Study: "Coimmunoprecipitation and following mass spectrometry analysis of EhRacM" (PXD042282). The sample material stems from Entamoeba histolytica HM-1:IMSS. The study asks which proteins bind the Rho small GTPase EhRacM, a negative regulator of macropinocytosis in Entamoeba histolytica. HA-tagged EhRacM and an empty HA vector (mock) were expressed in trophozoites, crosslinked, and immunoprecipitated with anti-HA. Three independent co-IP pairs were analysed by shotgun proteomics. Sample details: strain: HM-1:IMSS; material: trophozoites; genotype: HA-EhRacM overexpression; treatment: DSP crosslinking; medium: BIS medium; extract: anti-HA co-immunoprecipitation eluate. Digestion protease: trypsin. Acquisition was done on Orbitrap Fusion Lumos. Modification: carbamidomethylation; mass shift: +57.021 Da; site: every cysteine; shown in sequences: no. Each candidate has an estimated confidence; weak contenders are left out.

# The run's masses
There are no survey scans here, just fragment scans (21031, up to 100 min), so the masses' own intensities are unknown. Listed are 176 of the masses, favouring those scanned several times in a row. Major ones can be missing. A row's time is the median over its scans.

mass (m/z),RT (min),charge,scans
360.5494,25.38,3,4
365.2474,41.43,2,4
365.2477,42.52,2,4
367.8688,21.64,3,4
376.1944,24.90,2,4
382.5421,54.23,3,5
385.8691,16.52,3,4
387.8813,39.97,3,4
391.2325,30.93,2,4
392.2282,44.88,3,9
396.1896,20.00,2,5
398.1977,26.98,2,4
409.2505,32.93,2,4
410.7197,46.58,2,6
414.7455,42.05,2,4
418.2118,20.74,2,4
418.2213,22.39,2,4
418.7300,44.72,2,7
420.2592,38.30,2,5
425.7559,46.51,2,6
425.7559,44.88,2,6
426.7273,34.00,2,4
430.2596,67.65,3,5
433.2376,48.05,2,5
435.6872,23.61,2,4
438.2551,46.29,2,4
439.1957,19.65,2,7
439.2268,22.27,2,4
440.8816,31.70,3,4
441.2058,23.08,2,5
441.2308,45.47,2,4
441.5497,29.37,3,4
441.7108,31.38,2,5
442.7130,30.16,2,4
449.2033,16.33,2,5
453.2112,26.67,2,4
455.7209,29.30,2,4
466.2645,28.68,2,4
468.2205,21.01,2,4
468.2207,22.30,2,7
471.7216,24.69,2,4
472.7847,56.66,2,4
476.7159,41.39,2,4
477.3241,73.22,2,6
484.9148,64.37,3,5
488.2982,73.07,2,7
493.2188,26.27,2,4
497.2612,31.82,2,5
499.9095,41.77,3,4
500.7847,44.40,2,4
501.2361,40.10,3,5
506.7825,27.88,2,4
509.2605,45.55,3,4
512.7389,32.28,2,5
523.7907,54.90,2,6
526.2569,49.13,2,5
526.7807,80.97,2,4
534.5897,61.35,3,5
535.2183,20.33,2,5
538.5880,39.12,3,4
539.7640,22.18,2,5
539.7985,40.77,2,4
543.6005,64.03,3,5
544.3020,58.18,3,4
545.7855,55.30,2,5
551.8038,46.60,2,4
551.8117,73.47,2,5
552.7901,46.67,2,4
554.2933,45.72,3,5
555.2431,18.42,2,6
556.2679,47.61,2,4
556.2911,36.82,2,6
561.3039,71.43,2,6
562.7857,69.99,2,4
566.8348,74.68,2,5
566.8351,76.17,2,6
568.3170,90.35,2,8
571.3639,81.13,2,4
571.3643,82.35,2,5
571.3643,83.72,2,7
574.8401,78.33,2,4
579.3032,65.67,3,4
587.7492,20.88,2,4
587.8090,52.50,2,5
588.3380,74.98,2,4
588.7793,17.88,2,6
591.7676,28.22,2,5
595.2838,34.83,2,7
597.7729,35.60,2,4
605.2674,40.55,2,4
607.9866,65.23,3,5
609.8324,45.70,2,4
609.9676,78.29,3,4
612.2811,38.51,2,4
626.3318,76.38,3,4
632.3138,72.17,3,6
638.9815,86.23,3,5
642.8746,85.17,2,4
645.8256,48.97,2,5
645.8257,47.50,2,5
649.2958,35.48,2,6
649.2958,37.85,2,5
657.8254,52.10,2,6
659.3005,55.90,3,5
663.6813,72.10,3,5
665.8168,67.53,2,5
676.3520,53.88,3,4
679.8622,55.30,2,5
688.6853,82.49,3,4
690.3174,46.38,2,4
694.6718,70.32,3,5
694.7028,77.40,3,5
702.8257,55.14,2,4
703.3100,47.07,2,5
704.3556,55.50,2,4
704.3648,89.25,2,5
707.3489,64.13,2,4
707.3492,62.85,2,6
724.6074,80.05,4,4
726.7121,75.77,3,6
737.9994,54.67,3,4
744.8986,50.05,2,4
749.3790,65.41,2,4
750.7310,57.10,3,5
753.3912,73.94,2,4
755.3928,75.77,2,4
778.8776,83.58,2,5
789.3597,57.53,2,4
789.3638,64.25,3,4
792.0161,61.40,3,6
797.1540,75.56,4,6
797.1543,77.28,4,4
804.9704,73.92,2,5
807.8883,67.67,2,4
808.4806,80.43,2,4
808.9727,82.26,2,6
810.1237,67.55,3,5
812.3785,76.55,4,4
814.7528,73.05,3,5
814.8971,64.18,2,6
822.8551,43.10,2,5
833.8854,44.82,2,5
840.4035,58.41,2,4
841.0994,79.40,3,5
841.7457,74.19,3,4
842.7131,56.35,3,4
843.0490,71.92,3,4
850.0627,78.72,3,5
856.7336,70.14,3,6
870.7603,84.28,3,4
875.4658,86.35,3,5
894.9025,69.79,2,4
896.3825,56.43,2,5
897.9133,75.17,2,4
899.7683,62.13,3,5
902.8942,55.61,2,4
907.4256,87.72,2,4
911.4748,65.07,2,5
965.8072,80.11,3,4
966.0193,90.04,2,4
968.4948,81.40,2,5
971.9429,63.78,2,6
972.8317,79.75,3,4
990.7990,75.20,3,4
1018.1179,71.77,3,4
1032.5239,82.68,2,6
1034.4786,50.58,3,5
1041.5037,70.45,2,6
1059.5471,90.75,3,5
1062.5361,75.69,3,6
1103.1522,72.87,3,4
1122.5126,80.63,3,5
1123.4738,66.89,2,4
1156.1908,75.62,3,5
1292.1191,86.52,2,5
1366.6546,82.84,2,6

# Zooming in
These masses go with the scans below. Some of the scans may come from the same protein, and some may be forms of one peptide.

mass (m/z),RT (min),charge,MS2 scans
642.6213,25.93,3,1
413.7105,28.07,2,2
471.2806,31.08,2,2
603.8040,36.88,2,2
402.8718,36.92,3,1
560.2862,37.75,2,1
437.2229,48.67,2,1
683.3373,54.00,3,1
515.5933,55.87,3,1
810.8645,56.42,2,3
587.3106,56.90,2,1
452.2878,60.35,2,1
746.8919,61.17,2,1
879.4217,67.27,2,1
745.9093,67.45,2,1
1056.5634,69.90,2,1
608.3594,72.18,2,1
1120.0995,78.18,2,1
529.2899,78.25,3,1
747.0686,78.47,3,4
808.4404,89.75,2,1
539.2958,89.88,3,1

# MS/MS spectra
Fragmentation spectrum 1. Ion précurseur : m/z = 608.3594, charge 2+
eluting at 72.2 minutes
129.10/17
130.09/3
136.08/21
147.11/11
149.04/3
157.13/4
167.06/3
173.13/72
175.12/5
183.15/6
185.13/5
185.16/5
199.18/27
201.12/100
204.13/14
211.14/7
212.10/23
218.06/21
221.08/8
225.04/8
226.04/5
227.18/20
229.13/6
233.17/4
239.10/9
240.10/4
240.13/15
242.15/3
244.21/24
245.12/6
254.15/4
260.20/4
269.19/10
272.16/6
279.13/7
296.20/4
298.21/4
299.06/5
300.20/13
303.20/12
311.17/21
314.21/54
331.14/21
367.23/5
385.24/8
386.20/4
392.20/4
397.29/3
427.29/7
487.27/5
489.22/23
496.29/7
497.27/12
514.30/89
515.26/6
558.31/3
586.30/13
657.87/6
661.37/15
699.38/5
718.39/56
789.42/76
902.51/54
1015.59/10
Peak labels:
* 147.11 = y1 +K
* 204.13 = y2 +G
* 303.20 = y3 +V
* 514.30 = y5 +PN
* 661.37 = y6 +F
* 718.39 = y7 +G
* 789.42 = y8 +A
* 902.51 = y9 +L
* 1015.59 = y10 +I
* 201.12 = b2 +SL
* 314.21 = b3 +I
* 427.29 = b4 +L
* 129.10 = y1-H2O
* 130.09 = y1-NH3
* 497.27 = y5-NH3
* 296.20 = b3-H2O
* 173.13 = a2
* 157.13 = int(LA-CO)
* 185.13 = int(LA)
* 199.18 = int(LI-CO)
* 212.10 = int(PN)
* 227.18 = int(LI)
* 242.15 = int(LAG)
* 298.21 = int(ILA)
* 311.17 = int(PNV)
Peptide: SLILAGFPNVGK
Posterior probability: 99%
From: Nucleolar GTP-binding protein 1 (EHI_174940, C4LZL9)

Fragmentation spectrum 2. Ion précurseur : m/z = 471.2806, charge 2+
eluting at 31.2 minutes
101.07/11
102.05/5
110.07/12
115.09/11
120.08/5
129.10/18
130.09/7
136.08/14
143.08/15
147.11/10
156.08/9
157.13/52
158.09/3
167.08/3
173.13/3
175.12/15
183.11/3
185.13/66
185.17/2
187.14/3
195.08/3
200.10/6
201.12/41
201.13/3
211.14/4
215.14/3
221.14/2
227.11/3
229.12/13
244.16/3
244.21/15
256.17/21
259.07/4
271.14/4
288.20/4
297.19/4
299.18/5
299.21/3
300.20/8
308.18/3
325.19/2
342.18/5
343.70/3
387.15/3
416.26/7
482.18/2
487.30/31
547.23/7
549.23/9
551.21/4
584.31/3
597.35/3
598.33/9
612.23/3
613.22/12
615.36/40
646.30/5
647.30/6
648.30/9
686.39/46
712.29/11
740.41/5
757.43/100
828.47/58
Peak labels:
* 175.12 = y1 +R
* 288.20 = y2 +I
* 416.26 = y3 +Q
* 487.30 = y4 +A
* 615.36 = y5 +Q
* 308.18 = y5++
* 686.39 = y6 +A
* 343.70 = y6++
* 757.43 = y7 +A
* 828.47 = y8 +A
* 185.13 = b2 +IA
* 256.17 = b3 +A
* 158.09 = y1-NH3
* 598.33 = y5-NH3
* 740.41 = y7-NH3
* 157.13 = a2
* 115.09 = int(AA-CO)
* 143.08 = int(AA)
* 200.10 = int(AQ)
* 271.14 = int(AAQ)
* 342.18 = int(AAAQ)
* 101.07 = imm. Q
Peptide: IAAAQAQIR
Posterior probability: 99%
From: Pyruvate, phosphate dikinase (PPDK, P37213)

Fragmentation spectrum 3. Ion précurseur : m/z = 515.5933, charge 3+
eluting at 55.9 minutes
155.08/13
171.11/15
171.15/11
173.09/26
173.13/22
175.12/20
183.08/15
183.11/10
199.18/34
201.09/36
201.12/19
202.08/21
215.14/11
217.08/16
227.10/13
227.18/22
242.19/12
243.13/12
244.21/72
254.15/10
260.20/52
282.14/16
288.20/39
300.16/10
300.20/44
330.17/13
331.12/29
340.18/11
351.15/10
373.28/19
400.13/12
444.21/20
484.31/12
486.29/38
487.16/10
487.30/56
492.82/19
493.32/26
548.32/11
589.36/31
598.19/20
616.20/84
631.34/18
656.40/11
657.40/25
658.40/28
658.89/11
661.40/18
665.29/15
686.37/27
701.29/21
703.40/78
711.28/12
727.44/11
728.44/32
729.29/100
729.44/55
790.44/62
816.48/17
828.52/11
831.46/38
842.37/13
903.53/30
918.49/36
Peak labels:
* 260.20 = y2 +LK
* 373.28 = y3 +I
* 589.36 = y5 +SE
* 703.40 = y6 +N
* 816.48 = y7 +L
* 400.13 = b3 +M[Oxidation]DH
* 487.16 = b4 +S
* 616.20 = b5 +E
* 729.29 = b6 +L
* 842.37 = b7 +L
* 242.19 = y2-H2O
* 484.31 = y4-H2O
* 686.37 = y6-NH3
* 598.19 = b5-H2O
* 665.29 = b6-CH4SO
* 711.28 = b6-H2O
* 701.29 = a6
* 330.17 = int(SEL)
* 331.12 = int(NSE)
* 444.21 = int(LNSE)
Peptide: M[Oxidation]DHSELLNSEILK
Posterior probability: 99%
From: GPI transamidase component PIG-T (EHI_001830, C4M5J7)

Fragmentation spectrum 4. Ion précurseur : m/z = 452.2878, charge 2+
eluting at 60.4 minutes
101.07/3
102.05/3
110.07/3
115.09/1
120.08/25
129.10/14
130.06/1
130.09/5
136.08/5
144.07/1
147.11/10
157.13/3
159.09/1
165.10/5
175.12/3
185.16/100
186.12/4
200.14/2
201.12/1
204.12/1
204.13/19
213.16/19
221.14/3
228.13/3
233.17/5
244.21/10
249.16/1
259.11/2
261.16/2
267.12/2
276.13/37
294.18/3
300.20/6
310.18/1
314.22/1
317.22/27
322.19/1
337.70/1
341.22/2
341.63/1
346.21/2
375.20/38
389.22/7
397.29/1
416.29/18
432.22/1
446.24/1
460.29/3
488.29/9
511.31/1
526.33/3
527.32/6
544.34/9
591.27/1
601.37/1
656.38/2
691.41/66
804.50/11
Peak labels:
* 147.11 = y1 +K
* 204.13 = y2 +G
* 317.22 = y3 +I
* 416.29 = y4 +V
* 544.34 = y5 +Q
* 691.41 = y6 +F
* 346.21 = y6++
* 804.50 = y7 +I
* 213.16 = b2 +VI
* 488.29 = b4 +FQ
* 129.10 = y1-H2O
* 130.09 = y1-NH3
* 186.12 = y2-H2O
* 527.32 = y5-NH3
* 337.70 = y6-NH3++
* 185.16 = a2
* 460.29 = a4
* 200.14 = int(QV-CO)
* 228.13 = int(QV)
* 233.17 = int(IF-CO)
* 261.16 = int(IF)
* 276.13 = int(FQ)
* 341.22 = int(QVI)
* 375.20 = int(FQV)
* 389.22 = int(IFQ)
* 101.07 = imm. Q
* 120.08 = imm. F
Peptide: VIFQVIGK
Posterior probability: 99%
From: Nucleoplasmin-like domain-containing protein (EHI_099720, C4M6H5)

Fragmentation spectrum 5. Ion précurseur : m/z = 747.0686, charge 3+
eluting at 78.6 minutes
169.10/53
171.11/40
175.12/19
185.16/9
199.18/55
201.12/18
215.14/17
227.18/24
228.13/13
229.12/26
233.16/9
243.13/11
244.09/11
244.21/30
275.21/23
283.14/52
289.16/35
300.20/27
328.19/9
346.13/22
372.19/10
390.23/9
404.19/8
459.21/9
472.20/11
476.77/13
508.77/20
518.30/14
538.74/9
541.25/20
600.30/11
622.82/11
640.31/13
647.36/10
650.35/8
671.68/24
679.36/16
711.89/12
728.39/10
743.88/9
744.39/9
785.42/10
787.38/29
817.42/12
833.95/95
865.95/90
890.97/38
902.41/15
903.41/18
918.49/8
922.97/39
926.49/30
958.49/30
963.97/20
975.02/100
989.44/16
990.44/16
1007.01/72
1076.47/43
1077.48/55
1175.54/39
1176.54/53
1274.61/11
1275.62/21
Peak labels:
* 175.12 = y1 +R
* 508.77 = y9++
* 622.82 = y11++ +LD
* 679.36 = y12++ +I
* 743.88 = y13++ +E
* 817.42 = y14++ +F
* 865.95 = y15++ +P
* 922.97 = y16++ +N
* 958.49 = y17++ +A
* 1007.01 = y18++ +P
* 671.68 = y18+++
* 227.18 = b2 +IL
* 476.77 = y9-CH4SO++
* 647.36 = y12-CH4SO++
* 711.89 = y13-CH4SO++
* 785.42 = y14-CH4SO++
* 833.95 = y15-CH4SO++
* 890.97 = y16-CH4SO++
* 926.49 = y17-CH4SO++
* 975.02 = y18-CH4SO++
* 199.18 = a2
* 283.14 = int(PAN)
* 744.39 = y13++ isotope
Peptide: ILPANPFEILDRPGVGEVM[Oxidation]R
Posterior probability: 99%
From: Pyruvate, phosphate dikinase (PPDK, P37213)
Looks chimeric with: GILGYTEDLVVSSDFVHDNR, charge 3, m/z 746.03; its peaks: b2 171.11, y2 289.16, y3 404.19, y4 541.25, y5 640.31, y6 787.38, y7 902.41, y8 989.44, y9 1076.47, y10 1175.54, y11 1274.61

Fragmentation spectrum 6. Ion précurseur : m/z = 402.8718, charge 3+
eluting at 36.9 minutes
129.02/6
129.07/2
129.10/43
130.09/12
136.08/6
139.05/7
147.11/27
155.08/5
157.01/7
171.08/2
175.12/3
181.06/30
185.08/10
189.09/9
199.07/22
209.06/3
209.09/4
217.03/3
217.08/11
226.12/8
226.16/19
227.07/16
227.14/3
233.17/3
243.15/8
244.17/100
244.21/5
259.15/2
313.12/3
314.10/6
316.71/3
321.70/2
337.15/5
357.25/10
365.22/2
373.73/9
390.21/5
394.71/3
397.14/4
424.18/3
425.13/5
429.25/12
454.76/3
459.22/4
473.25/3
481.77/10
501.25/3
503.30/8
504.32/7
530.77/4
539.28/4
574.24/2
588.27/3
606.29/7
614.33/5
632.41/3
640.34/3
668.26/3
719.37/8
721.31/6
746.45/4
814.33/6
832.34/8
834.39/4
Peak labels:
* 147.11 = y1 +K
* 244.17 = y2 +P
* 357.25 = y3 +I
* 504.32 = y4 +F
* 632.41 = y5 +K
* 316.71 = y5++
* 746.45 = y6 +N
* 373.73 = y6++
* 481.77 = y8++ +SE
* 539.28 = y9++ +D
* 129.10 = y1-H2O
* 130.09 = y1-NH3
* 226.16 = y2-H2O
* 227.14 = y2-NH3
* 365.22 = y6-NH3++
* 429.25 = y7-H2O++
* 473.25 = y8-NH3++
* 530.77 = y9-NH3++
* 227.07 = b2-H2O
* 314.10 = b3-H2O
* 832.34 = b7-H2O
* 217.08 = a2
* 243.15 = int(NK)
* 390.21 = int(NKF)
* 459.22 = int(SENK)
* 503.30 = int(NKFI)
Peptide: EDSENKFIPK
Posterior probability: 99%
From: Pyruvate, phosphate dikinase (PPDK, P37213)

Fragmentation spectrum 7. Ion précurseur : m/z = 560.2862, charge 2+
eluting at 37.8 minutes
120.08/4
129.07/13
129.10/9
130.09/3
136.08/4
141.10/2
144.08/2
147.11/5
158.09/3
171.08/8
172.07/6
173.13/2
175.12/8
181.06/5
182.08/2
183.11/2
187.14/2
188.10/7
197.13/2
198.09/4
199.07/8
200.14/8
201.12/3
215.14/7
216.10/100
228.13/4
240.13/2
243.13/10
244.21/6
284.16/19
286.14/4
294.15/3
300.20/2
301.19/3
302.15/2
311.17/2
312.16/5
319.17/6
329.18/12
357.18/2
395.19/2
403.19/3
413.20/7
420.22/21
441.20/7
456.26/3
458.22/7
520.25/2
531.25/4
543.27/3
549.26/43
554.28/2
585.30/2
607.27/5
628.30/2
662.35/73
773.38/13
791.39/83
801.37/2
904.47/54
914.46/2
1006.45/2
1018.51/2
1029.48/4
Peak labels:
* 175.12 = y1 +R
* 319.17 = y3 +GS
* 420.22 = y4 +T
* 549.26 = y5 +E
* 662.35 = y6 +I
* 791.39 = y7 +E
* 904.47 = y8 +I
* 1018.51 = y9 +N
* 216.10 = b2 +TN
* 329.18 = b3 +I
* 458.22 = b4 +E
* 158.09 = y1-NH3
* 302.15 = y3-NH3
* 403.19 = y4-NH3
* 531.25 = y5-H2O
* 773.38 = y7-H2O
* 198.09 = b2-H2O
* 199.07 = b2-NH3
* 311.17 = b3-H2O
* 312.16 = b3-NH3
* 441.20 = b4-NH3
* 554.28 = b5-NH3
* 188.10 = a2
* 301.19 = a3
* 200.14 = int(NI-CO)
* 215.14 = int(IE-CO)
* 228.13 = int(NI)
* 243.13 = int(IE)
* 357.18 = int(NIE)
Peptide: TNIEIETGSR
Posterior probability: 99%
From: Nucleoplasmin-like domain-containing protein (EHI_099720, C4M6H5)

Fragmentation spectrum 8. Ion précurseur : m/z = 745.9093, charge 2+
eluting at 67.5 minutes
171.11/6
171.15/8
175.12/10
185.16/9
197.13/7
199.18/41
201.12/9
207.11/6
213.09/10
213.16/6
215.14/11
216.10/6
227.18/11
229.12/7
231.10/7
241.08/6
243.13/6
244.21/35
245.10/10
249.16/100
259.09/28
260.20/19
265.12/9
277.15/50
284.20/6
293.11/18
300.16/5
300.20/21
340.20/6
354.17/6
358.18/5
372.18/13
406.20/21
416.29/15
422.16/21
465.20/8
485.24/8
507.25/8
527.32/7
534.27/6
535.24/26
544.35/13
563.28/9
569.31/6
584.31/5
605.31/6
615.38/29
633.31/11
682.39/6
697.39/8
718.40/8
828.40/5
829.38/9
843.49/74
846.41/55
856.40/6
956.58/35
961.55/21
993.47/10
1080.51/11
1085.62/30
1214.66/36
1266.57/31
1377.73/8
Peak labels:
* 260.20 = y2 +LK
* 416.29 = y4 +GV
* 544.35 = y5 +Q
* 615.38 = y6 +A
* 843.49 = y8 +VE
* 956.58 = y9 +I
* 1085.62 = y10 +E
* 1214.66 = y11 +E
* 1377.73 = y12 +Y
* 277.15 = b2 +LY
* 406.20 = b3 +E
* 535.24 = b4 +E
* 527.32 = y5-NH3
* 249.16 = a2
* 507.25 = a4
* 185.16 = int(IV-CO)
* 201.12 = int(VE-CO)
* 213.16 = int(IV)
* 215.14 = int(EI-CO)
* 229.12 = int(VE)
* 231.10 = int(EE-CO)
* 241.08 = int(EE-H2O)
* 243.13 = int(EI)
* 259.09 = int(EE)
* 265.12 = int(YE-CO)
* 293.11 = int(YE)
* 300.16 = int(VEA)
* 354.17 = int(EEI-H2O)
* 372.18 = int(EEI)
* 422.16 = int(YEE)
Peptide: LYEEIVEAQGVLK
Posterior probability: 99%
From: Nucleolar GTP-binding protein 1 (EHI_174940, C4LZL9)
Looks chimeric with: LIGESFPWTNNSK, charge 2, m/z 746.88; its peaks: b2 227.18, b3 284.20, y5 563.28, y7 846.41, y8 993.47, y9 1080.51, y11 1266.57

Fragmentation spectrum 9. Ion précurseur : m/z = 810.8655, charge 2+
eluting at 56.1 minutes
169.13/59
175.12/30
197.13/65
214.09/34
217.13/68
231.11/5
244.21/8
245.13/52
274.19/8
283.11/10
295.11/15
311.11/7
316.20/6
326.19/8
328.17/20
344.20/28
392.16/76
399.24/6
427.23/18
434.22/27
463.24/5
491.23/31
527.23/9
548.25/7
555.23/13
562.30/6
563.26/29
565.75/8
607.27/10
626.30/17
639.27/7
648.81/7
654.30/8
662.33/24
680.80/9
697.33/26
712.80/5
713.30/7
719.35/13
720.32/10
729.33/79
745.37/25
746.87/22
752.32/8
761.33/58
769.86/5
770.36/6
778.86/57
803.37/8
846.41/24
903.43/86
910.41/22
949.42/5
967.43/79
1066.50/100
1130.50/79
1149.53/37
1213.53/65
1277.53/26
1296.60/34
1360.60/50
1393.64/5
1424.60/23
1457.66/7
Peak labels:
* 175.12 = y1 +R
* 274.19 = y2 +V
* 434.22 = y3 +C
* 563.26 = y4 +E
* 662.33 = y5 +V
* 910.41 = y7 +TM[Oxidation]
* 967.43 = y8 +G
* 1130.50 = y9 +Y
* 565.75 = y9++
* 1277.53 = y10 +M[Oxidation]
* 639.27 = y10++
* 1424.60 = y11 +F
* 712.80 = y11++
* 761.33 = y12++ +P
* 197.13 = b2 +VP
* 344.20 = b3 +F
* 491.23 = b4 +M[Oxidation]
* 654.30 = b5 +Y
* 745.37 = y6-CH4SO
* 846.41 = y7-CH4SO
* 903.43 = y8-CH4SO
* 949.42 = y8-H2O
* 1066.50 = y9-CH4SO
* 1213.53 = y10-CH4SO
* 607.27 = y10-CH4SO++
* 1360.60 = y11-CH4SO
* 680.80 = y11-CH4SO++
* 1457.66 = y12-CH4SO
* 729.33 = y12-CH4SO++
* 752.32 = y12-H2O++
* 326.19 = b3-H2O
* 427.23 = b4-CH4SO
* 169.13 = a2
* 316.20 = a3
* 463.24 = a4
* 626.30 = a5
* 778.86 = precursor-CH4SO++
* 392.16 = int(PFM[Oxidation])
* 555.23 = int(PFM[Oxidation]Y)
* 713.30 = y11++ isotope
Peptide: VPFM[Oxidation]YGTM[Oxidation]VECVR
Posterior probability: 99%
From: Pyruvate, phosphate dikinase (PPDK, P37213)

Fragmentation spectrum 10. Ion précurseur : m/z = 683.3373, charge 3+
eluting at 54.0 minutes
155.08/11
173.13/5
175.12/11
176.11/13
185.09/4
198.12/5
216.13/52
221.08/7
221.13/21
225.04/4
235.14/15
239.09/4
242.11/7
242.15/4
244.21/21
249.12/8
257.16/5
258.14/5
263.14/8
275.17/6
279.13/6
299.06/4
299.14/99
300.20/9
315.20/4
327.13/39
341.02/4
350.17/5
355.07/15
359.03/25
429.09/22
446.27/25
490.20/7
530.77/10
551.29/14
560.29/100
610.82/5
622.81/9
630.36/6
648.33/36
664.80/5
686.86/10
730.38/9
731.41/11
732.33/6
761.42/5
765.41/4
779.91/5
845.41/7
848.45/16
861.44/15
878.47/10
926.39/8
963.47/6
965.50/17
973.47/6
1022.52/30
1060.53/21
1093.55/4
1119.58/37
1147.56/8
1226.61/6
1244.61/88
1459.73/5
Peak labels:
* 175.12 = y1 +R
* 446.27 = y4 +GTL
* 648.33 = y6 +SD
* 761.42 = y7 +I
* 848.45 = y8 +S
* 963.47 = y9 +D
* 1060.53 = y10 +P
* 530.77 = y10++
* 1147.56 = y11 +S
* 1244.61 = y12 +P
* 622.81 = y12++
* 686.86 = y13++ +K
* 1459.73 = y14 +S
* 730.38 = y14++
* 779.91 = y15++ +V
* 861.44 = y16++ +Y
* 327.13 = b2 +YY
* 490.20 = b3 +Y
* 1226.61 = y12-H2O
* 299.14 = a2
* 185.09 = int(PS)
* 198.12 = int(SK-H2O)
* 216.13 = int(SK)
* 235.14 = int(YV-CO)
* 263.14 = int(YV)
* 315.20 = int(VSK)
* 350.17 = int(YVS)
Peptide: YYYVSKPSPDSISDGTLR
Posterior probability: 99%
From: GPI transamidase component PIG-T (EHI_001830, C4M5J7)

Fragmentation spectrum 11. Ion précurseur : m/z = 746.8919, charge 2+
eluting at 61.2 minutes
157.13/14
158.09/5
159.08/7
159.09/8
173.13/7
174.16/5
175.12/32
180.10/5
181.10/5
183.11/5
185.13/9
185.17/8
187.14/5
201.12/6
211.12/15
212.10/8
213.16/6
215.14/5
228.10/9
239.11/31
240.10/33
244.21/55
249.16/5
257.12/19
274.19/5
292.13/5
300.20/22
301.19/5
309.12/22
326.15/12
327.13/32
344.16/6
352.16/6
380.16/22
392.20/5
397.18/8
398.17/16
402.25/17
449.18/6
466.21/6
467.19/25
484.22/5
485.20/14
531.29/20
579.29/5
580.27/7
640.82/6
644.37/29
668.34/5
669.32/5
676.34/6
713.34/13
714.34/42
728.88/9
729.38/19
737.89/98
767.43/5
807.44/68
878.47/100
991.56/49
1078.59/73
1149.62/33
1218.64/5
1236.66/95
Peak labels:
* 175.12 = y1 +R
* 274.19 = y2 +V
* 402.25 = y3 +Q
* 531.29 = y4 +E
* 644.37 = y5 +L
* 807.44 = y6 +Y
* 878.47 = y7 +A
* 991.56 = y8 +L
* 1078.59 = y9 +S
* 1149.62 = y10 +A
* 1236.66 = y11 +S
* 257.12 = b2 +QQ
* 344.16 = b3 +S
* 158.09 = y1-NH3
* 1218.64 = y11-H2O
* 239.11 = b2-H2O
* 240.10 = b2-NH3
* 326.15 = b3-H2O
* 327.13 = b3-NH3
* 397.18 = b4-H2O
* 398.17 = b4-NH3
* 484.22 = b5-H2O
* 485.20 = b5-NH3
* 668.34 = b7-H2O
* 669.32 = b7-NH3
* 737.89 = precursor-H2O++
* 157.13 = int(LA-CO)
* 159.08 = int(SA)
* 173.13 = int(SL-CO)
* 183.11 = int(SL-H2O)
* 185.13 = int(LA)
* 201.12 = int(SL)
Peptide: QQSASLAYLEQVR
Posterior probability: 99%
From: Nucleolar GTP-binding protein 1 (EHI_174940, C4LZL9)

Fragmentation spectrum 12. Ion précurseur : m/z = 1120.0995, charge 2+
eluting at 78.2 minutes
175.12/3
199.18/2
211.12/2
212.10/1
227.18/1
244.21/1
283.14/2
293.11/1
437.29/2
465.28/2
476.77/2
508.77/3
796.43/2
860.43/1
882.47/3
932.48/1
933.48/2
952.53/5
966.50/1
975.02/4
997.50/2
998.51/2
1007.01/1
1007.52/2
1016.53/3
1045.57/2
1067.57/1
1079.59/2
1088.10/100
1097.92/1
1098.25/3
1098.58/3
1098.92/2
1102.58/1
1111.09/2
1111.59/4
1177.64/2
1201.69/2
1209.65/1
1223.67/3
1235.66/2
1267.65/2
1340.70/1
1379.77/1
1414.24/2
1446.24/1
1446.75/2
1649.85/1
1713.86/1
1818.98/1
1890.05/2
Same neutral mass as scan 5, at another charge and at about the same time. The peaks in common include scan 5's b2, y1 and y18++.
Peak labels:
* 175.12 = y1 +R
* 860.43 = y8
* 1016.53 = y9 +R
* 1007.01 = y18++
* 227.18 = b2 +IL
* 882.47 = b8
* 1223.67 = b11 +ILD
* 1379.77 = b12 +R
* 1818.98 = b17
* 796.43 = y8-CH4SO
* 952.53 = y9-CH4SO
* 998.51 = y9-H2O
* 1340.70 = y12-NH3
* 1713.86 = y15-NH3
* 975.02 = y18-CH4SO++
* 199.18 = a2
* 1088.10 = precursor-CH4SO++
* 1111.09 = precursor-H2O++
* 1111.59 = precursor-NH3++
Peptide: ILPANPFEILDRPGVGEVM[Oxidation]R
Posterior probability: 90%
From: Pyruvate, phosphate dikinase (PPDK, P37213)

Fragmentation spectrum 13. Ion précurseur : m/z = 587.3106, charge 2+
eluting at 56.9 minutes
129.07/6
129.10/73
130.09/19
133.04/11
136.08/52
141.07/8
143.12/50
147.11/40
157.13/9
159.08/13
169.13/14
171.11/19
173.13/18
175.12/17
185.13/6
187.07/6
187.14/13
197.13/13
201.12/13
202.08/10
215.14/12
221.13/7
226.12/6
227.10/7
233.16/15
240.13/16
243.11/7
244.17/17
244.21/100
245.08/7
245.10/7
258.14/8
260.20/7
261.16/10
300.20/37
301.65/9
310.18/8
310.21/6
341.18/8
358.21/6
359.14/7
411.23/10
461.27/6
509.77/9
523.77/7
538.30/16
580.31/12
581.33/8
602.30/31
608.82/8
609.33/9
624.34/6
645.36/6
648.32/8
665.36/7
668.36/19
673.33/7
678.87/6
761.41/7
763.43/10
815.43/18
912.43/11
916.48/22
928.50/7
Peak labels:
* 147.11 = y1 +K
* 310.18 = y2 +Y
* 411.23 = y3 +T
* 581.33 = y5 +GI
* 668.36 = y6 +S
* 815.43 = y7 +F
* 916.48 = y8 +T
* 159.08 = b2 +GT
* 258.14 = b3 +V
* 129.10 = y1-H2O
* 130.09 = y1-NH3
* 141.07 = b2-H2O
* 240.13 = b3-H2O
* 341.18 = b4-H2O
* 136.08 = imm. Y
Peptide: GTVTFSGITYK
Posterior probability: 99%
From: Nucleoplasmin-like domain-containing protein (EHI_099720, C4M6H5)

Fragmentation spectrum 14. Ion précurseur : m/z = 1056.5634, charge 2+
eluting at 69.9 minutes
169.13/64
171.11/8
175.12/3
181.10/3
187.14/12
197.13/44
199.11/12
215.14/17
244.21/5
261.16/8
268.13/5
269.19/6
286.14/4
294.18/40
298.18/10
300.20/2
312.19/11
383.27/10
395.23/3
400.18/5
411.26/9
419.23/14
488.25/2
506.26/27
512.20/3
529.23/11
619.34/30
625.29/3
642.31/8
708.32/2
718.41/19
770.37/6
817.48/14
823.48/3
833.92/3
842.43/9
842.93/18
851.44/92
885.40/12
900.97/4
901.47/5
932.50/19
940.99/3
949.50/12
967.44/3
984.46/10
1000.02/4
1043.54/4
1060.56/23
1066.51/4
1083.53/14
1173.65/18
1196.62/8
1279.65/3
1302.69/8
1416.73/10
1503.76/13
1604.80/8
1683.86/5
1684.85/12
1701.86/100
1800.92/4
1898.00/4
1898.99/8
Peak labels:
* 261.16 = y2 +NK
* 419.23 = y4 +GT
* 506.26 = y5 +S
* 619.34 = y6 +L
* 718.41 = y7 +V
* 817.48 = y8 +V
* 932.50 = y9 +D
* 1060.56 = y10 +Q
* 1173.65 = y11 +L
* 1302.69 = y12 +E
* 1416.73 = y13 +N
* 1503.76 = y14 +S
* 1604.80 = y15 +T
* 1701.86 = y16 +P
* 851.44 = y16++
* 1800.92 = y17 +V
* 900.97 = y17++
* 1898.00 = y18 +P
* 949.50 = y18++
* 1000.02 = y19++ +T
* 215.14 = b2 +IT
* 312.19 = b3 +P
* 411.26 = b4 +V
* 488.25 = y5-H2O
* 1043.54 = y10-NH3
* 1683.86 = y16-H2O
* 1684.85 = y16-NH3
* 842.43 = y16-H2O++
* 842.93 = y16-NH3++
* 940.99 = y18-NH3++
* 197.13 = b2-H2O
* 294.18 = b3-H2O
* 187.14 = a2
* 383.27 = a4
* 171.11 = int(TP-CO)
* 181.10 = int(TP-H2O)
* 199.11 = int(TP)
* 268.13 = int(PTS-H2O)
* 286.14 = int(PTS)
* 298.18 = int(TPV)
* 395.23 = int(TPVP)
* 400.18 = int(PTSN)
* 529.23 = int(PTSNE)
* 642.31 = int(PTSNEL)
* 901.47 = y17++ isotope
* 1898.99 = y18 isotope
Peptide: ITPVPTSNELQDVVLSGTNK
Posterior probability: 99%
From: Nucleolar GTP-binding protein 1 (EHI_174940, C4LZL9)

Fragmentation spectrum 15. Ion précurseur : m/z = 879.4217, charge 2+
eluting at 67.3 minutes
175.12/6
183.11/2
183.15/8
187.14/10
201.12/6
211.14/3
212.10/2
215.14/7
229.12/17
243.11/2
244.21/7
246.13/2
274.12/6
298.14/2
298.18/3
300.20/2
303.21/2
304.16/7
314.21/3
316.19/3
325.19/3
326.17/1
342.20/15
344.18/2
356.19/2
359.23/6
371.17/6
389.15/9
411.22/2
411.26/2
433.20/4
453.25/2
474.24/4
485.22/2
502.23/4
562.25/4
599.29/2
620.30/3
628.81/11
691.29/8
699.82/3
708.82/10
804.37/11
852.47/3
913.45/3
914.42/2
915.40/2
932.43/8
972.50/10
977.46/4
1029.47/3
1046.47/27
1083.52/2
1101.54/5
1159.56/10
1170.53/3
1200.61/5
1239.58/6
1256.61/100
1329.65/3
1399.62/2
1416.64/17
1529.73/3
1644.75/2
Peak labels:
* 175.12 = y1 +R
* 304.16 = y2 +E
* 433.20 = y3 +E
* 562.25 = y4 +E
* 691.29 = y5 +E
* 804.37 = y6 +L
* 932.43 = y7 +Q
* 1046.47 = y8 +N
* 1159.56 = y9 +I
* 1256.61 = y10 +P
* 628.81 = y10++
* 1416.64 = y11 +C
* 708.82 = y11++
* 1529.73 = y12 +I
* 1644.75 = y13 +D
* 229.12 = b2 +ID
* 342.20 = b3 +I
* 502.23 = b4 +C
* 599.29 = b5 +P
* 914.42 = y7-H2O
* 915.40 = y7-NH3
* 1239.58 = y10-NH3
* 620.30 = y10-NH3++
* 1399.62 = y11-NH3
* 699.82 = y11-H2O++
* 201.12 = a2
* 314.21 = a3
* 474.24 = a4
* 183.15 = int(PI-CO)
* 211.14 = int(PI)
* 243.11 = int(NQ)
* 246.13 = int(IC-CO)
* 274.12 = int(IC)
* 325.19 = int(PIN)
* 356.19 = int(INQ)
* 371.17 = int(ICP)
* 389.15 = int(DIC)
* 453.25 = int(PINQ)
* 485.22 = int(CPIN)
Peptide: IDICPINQLEEEER
Posterior probability: 99%
From: Nucleolar GTP-binding protein 1 (EHI_174940, C4LZL9)
Looks chimeric with: TITLEVEPNDSIDAIK, charge 2, m/z 879.46; its peaks: b2 215.14, b3 316.19, y9 972.50, y10 1101.54, y11 1200.61, y12 1329.65

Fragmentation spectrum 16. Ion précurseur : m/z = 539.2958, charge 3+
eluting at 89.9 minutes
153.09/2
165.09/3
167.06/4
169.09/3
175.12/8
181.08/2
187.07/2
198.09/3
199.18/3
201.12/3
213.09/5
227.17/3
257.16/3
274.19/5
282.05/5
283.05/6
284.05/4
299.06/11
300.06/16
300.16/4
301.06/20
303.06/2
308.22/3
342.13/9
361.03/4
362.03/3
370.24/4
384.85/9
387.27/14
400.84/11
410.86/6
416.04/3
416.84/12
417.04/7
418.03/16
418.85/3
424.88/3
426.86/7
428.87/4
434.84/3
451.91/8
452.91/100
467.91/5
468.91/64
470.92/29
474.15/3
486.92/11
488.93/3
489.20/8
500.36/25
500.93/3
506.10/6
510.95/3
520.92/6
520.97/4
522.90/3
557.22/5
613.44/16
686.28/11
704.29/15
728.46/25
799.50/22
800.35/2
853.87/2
Peak labels:
* 175.12 = y1 +R
* 274.19 = y2 +V
* 387.27 = y3 +L
* 500.36 = y4 +L
* 613.44 = y5 +I
* 728.46 = y6 +D
* 799.50 = y7 +A
* 557.22 = b5
* 704.29 = b6 +F
* 257.16 = y2-NH3
* 370.24 = y3-NH3
* 198.09 = b2-H2O
* 686.28 = b6-H2O
* 800.35 = b7-NH3
* 300.16 = int(IAD)
* 342.13 = int(PDE)
* 489.20 = int(PDEF)
Peptide: QSPDEFIADILLVR
Posterior probability: 99%
From: GPI transamidase component PIG-T (EHI_001830, C4M5J7)

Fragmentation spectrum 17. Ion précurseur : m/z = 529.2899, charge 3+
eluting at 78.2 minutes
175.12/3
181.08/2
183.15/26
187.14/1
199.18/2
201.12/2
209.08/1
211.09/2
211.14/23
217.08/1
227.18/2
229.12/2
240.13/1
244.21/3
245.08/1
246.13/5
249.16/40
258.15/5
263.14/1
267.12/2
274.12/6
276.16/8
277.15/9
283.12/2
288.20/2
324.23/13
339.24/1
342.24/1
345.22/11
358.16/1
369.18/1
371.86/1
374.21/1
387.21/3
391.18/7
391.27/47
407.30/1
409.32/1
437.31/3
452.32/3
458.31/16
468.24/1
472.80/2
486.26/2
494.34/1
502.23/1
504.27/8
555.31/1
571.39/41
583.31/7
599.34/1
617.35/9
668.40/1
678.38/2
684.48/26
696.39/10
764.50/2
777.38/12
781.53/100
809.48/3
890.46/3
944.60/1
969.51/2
Peak labels:
* 276.16 = y2 +EK
* 391.18 = y3 +D
* 504.27 = y4 +L
* 617.35 = y5 +I
* 777.38 = y6 +C
* 890.46 = y7 +L
* 245.08 = b2 +DE
* 583.31 = b5 +KPI
* 696.39 = b6 +L
* 809.48 = b7 +L
* 969.51 = b8 +C
* 258.15 = y2-H2O
* 486.26 = y4-H2O
* 599.34 = y5-H2O
* 678.38 = b6-H2O
* 217.08 = a2
* 555.31 = a5
* 668.40 = a6
Peptide: DEKPILLCILDEK
Posterior probability: 99%
From: Nucleoplasmin-like domain-containing protein (EHI_099720, C4M6H5)

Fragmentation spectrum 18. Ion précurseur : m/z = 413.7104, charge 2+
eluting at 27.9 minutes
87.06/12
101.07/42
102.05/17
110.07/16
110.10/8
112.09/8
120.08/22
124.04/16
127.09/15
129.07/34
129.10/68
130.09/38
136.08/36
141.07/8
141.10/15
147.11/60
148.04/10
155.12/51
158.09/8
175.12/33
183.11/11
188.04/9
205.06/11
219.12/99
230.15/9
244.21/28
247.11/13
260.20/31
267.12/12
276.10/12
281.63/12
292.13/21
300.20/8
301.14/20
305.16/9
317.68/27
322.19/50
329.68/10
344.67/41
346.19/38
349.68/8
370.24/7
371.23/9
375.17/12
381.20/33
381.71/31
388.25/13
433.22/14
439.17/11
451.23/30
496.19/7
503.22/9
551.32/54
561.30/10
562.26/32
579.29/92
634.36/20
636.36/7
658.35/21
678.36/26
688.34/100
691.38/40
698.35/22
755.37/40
Peak labels:
* 147.11 = y1 +K
* 260.20 = y2 +I
* 388.25 = y3 +Q
* 551.32 = y4 +Y
* 698.35 = y5 +M[Oxidation]
* 349.68 = y5++
* 755.37 = y6 +G
* 129.07 = b2 +AG
* 276.10 = b3 +M[Oxidation]
* 439.17 = b4 +Y
* 129.10 = y1-H2O
* 130.09 = y1-NH3
* 370.24 = y3-H2O
* 371.23 = y3-NH3
* 634.36 = y5-CH4SO
* 317.68 = y5-CH4SO++
* 691.38 = y6-CH4SO
* 375.17 = b4-CH4SO
* 503.22 = b5-CH4SO
* 101.07 = a2
* 381.71 = precursor-CH4SO++
* 496.19 = int(GM[Oxidation]YQ)
* 136.08 = imm. Y
Peptide: AGM[Oxidation]YQIK
Posterior probability: 99%
From: Nucleoplasmin-like domain-containing protein (EHI_099720, C4M6H5)

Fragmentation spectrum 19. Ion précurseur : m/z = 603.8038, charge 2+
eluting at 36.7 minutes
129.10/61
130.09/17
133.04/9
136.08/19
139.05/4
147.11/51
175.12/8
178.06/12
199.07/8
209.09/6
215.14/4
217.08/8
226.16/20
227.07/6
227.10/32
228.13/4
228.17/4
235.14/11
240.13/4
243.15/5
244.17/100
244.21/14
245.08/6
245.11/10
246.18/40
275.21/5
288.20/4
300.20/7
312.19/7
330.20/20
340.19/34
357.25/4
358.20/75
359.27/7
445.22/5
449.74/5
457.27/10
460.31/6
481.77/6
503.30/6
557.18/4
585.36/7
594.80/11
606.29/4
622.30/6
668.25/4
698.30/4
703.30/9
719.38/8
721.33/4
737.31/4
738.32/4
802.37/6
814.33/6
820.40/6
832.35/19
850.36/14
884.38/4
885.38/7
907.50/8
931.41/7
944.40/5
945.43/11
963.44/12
The same neutral mass as scan 6, in a different charge state and at about the same time. The peaks in common include scan 6's y1, y2, y3 and y8++.
Peak labels:
* 147.11 = y1 +K
* 244.17 = y2 +P
* 357.25 = y3 +I
* 481.77 = y8++
* 245.08 = b2 +ED
* 850.36 = b7
* 963.44 = b8 +I
* 129.10 = y1-H2O
* 130.09 = y1-NH3
* 226.16 = y2-H2O
* 227.07 = b2-H2O
* 557.18 = b5-H2O
* 832.35 = b7-H2O
* 945.43 = b8-H2O
* 217.08 = a2
* 594.80 = precursor-H2O++
* 503.30 = int(NKFI)
Peptide: EDSENKFIPK
Posterior probability: 99%
From: Pyruvate, phosphate dikinase (PPDK, P37213)

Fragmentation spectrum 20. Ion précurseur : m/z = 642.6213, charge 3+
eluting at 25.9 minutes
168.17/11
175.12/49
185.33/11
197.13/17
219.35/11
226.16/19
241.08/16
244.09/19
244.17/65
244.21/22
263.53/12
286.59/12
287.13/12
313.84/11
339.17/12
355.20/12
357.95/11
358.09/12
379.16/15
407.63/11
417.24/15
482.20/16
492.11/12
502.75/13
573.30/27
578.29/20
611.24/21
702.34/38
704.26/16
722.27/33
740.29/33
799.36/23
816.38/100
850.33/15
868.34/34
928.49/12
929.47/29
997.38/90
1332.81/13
Peak labels:
* 244.17 = y2 +PK
* 573.30 = y5 +NSQ
* 702.34 = y6 +E
* 816.38 = y7 +N
* 929.47 = y8 +I
* 482.20 = b4
* 611.24 = b5 +E
* 740.29 = b6 +E
* 868.34 = b7 +Q
* 997.38 = b8 +E
* 226.16 = y2-H2O
* 355.20 = y3-NH3
* 799.36 = y7-NH3
* 722.27 = b6-H2O
* 850.33 = b7-H2O
* 244.09 = int(NE)
Peptide: ESHQEEQEINENSQPK
Posterior probability: 99%
From: GPI transamidase component PIG-T (EHI_001830, C4M5J7)

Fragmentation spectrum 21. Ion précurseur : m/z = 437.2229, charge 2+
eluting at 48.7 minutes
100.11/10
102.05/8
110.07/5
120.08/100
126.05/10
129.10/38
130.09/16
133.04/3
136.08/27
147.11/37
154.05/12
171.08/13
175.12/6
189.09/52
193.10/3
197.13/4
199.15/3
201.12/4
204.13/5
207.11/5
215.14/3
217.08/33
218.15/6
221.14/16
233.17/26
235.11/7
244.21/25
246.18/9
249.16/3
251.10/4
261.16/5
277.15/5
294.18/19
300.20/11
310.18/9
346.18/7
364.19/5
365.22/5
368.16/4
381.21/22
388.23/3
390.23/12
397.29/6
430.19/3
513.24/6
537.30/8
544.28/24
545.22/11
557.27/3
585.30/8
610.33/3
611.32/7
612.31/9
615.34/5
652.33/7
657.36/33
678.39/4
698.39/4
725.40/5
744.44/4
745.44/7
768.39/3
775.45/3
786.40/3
Peak labels:
* 147.11 = y1 +K
* 294.18 = y2 +F
* 381.21 = y3 +S
* 544.28 = y4 +Y
* 657.36 = y5 +L
* 786.40 = y6 +E
* 217.08 = b2 +SE
* 129.10 = y1-H2O
* 130.09 = y1-NH3
* 277.15 = y2-NH3
* 364.19 = y3-NH3
* 768.39 = y6-H2O
* 189.09 = a2
* 207.11 = int(SF-CO)
* 235.11 = int(SF)
* 251.10 = int(YS)
* 102.05 = imm. E
* 120.08 = imm. F
* 136.08 = imm. Y
Peptide: SELYSFK
Posterior probability: 99%
From: GPI transamidase component PIG-T (EHI_001830, C4M5J7)

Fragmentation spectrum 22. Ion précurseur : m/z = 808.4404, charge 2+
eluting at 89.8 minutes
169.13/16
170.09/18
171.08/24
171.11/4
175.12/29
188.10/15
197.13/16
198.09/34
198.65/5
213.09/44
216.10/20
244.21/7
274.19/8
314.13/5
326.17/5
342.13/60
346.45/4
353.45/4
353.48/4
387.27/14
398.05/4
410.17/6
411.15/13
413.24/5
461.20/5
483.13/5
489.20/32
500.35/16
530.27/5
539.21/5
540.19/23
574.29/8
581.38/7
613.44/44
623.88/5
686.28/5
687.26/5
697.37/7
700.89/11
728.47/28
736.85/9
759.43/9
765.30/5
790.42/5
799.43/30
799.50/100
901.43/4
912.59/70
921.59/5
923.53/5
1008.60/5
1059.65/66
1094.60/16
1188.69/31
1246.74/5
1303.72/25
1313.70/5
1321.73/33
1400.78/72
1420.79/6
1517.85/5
Same neutral mass as scan 16, in a different charge state and at about the same time. Shared peaks include scan 16's y1, y2, y3, y4, y5, y6 and y7.
Peak labels:
* 175.12 = y1 +R
* 274.19 = y2 +V
* 387.27 = y3 +L
* 500.35 = y4 +L
* 613.44 = y5 +I
* 728.47 = y6 +D
* 799.50 = y7 +A
* 912.59 = y8 +I
* 1059.65 = y9 +F
* 1188.69 = y10 +E
* 1303.72 = y11 +D
* 1400.78 = y12 +P
* 700.89 = y12++
* 216.10 = b2 +QS
* 198.09 = b2-H2O
* 410.17 = b4-H2O
* 411.15 = b4-NH3
* 539.21 = b5-H2O
* 540.19 = b5-NH3
* 686.28 = b6-H2O
* 687.26 = b6-NH3
* 188.10 = a2
* 799.43 = precursor-H2O++
* 213.09 = int(PD)
* 342.13 = int(PDE)
* 413.24 = int(IADI)
* 489.20 = int(PDEF)
Peptide: QSPDEFIADILLVR
Posterior probability: 99%
From: GPI transamidase component PIG-T (EHI_001830, C4M5J7)

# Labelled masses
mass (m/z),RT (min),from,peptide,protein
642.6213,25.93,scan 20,ESHQEEQEINENSQPK,GPI transamidase component PIG-T (C4M5J7)
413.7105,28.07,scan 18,AGM[Oxidation]YQIK,Nucleoplasmin-like domain-containing protein (C4M6H5)
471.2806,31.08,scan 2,IAAAQAQIR,PPDK
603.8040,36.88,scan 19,EDSENKFIPK,PPDK
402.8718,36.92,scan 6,EDSENKFIPK,PPDK
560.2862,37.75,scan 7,TNIEIETGSR,Nucleoplasmin-like domain-containing protein (C4M6H5)
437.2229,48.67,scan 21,SELYSFK,GPI transamidase component PIG-T (C4M5J7)
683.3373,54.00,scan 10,YYYVSKPSPDSISDGTLR,GPI transamidase component PIG-T (C4M5J7)
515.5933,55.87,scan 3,M[Oxidation]DHSELLNSEILK,GPI transamidase component PIG-T (C4M5J7)
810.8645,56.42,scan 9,VPFM[Oxidation]YGTM[Oxidation]VECVR,PPDK
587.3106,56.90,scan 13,GTVTFSGITYK,Nucleoplasmin-like domain-containing protein (C4M6H5)
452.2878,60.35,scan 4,VIFQVIGK,Nucleoplasmin-like domain-containing protein (C4M6H5)
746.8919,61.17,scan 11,QQSASLAYLEQVR,Nucleolar GTP-binding protein 1 (C4LZL9)
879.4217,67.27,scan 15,IDICPINQLEEEER,Nucleolar GTP-binding protein 1 (C4LZL9)
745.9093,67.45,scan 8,LYEEIVEAQGVLK,Nucleolar GTP-binding protein 1 (C4LZL9)
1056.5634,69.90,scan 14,ITPVPTSNELQDVVLSGTNK,Nucleolar GTP-binding protein 1 (C4LZL9)
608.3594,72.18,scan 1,SLILAGFPNVGK,Nucleolar GTP-binding protein 1 (C4LZL9)
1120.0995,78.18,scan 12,ILPANPFEILDRPGVGEVM[Oxidation]R,PPDK
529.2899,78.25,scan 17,DEKPILLCILDEK,Nucleoplasmin-like domain-containing protein (C4M6H5)
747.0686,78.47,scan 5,ILPANPFEILDRPGVGEVM[Oxidation]R,PPDK
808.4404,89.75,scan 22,QSPDEFIADILLVR,GPI transamidase component PIG-T (C4M5J7)
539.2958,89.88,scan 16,QSPDEFIADILLVR,GPI transamidase component PIG-T (C4M5J7)

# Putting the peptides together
- Scans 1, 8, 11, 14 and 15: 5 peptides of Nucleolar GTP-binding protein 1 (EHI_174940, C4LZL9). These scans cover residues 9-28, 143-155, 170-181, 291-304 and 491-503 of its 656 residues.
- Scans 2, 5, 6, 9, 12 and 19: 4 peptides of Pyruvate, phosphate dikinase (PPDK, P37213). These scans cover residues 743-755, 787-796, 802-821 and 872-880 of its 885 residues.
- Scans 3, 10, 16, 20, 21 and 22: 5 peptides of GPI transamidase component PIG-T (EHI_001830, C4M5J7). These scans cover residues 94-113, 116-129, 196-213 and 395-410 of its 420 residues.
- Scans 4, 7, 13, 17 and 18: 5 peptides of Nucleoplasmin-like domain-containing protein (EHI_099720, C4M6H5). These scans cover residues 50-98 of its 126 residues.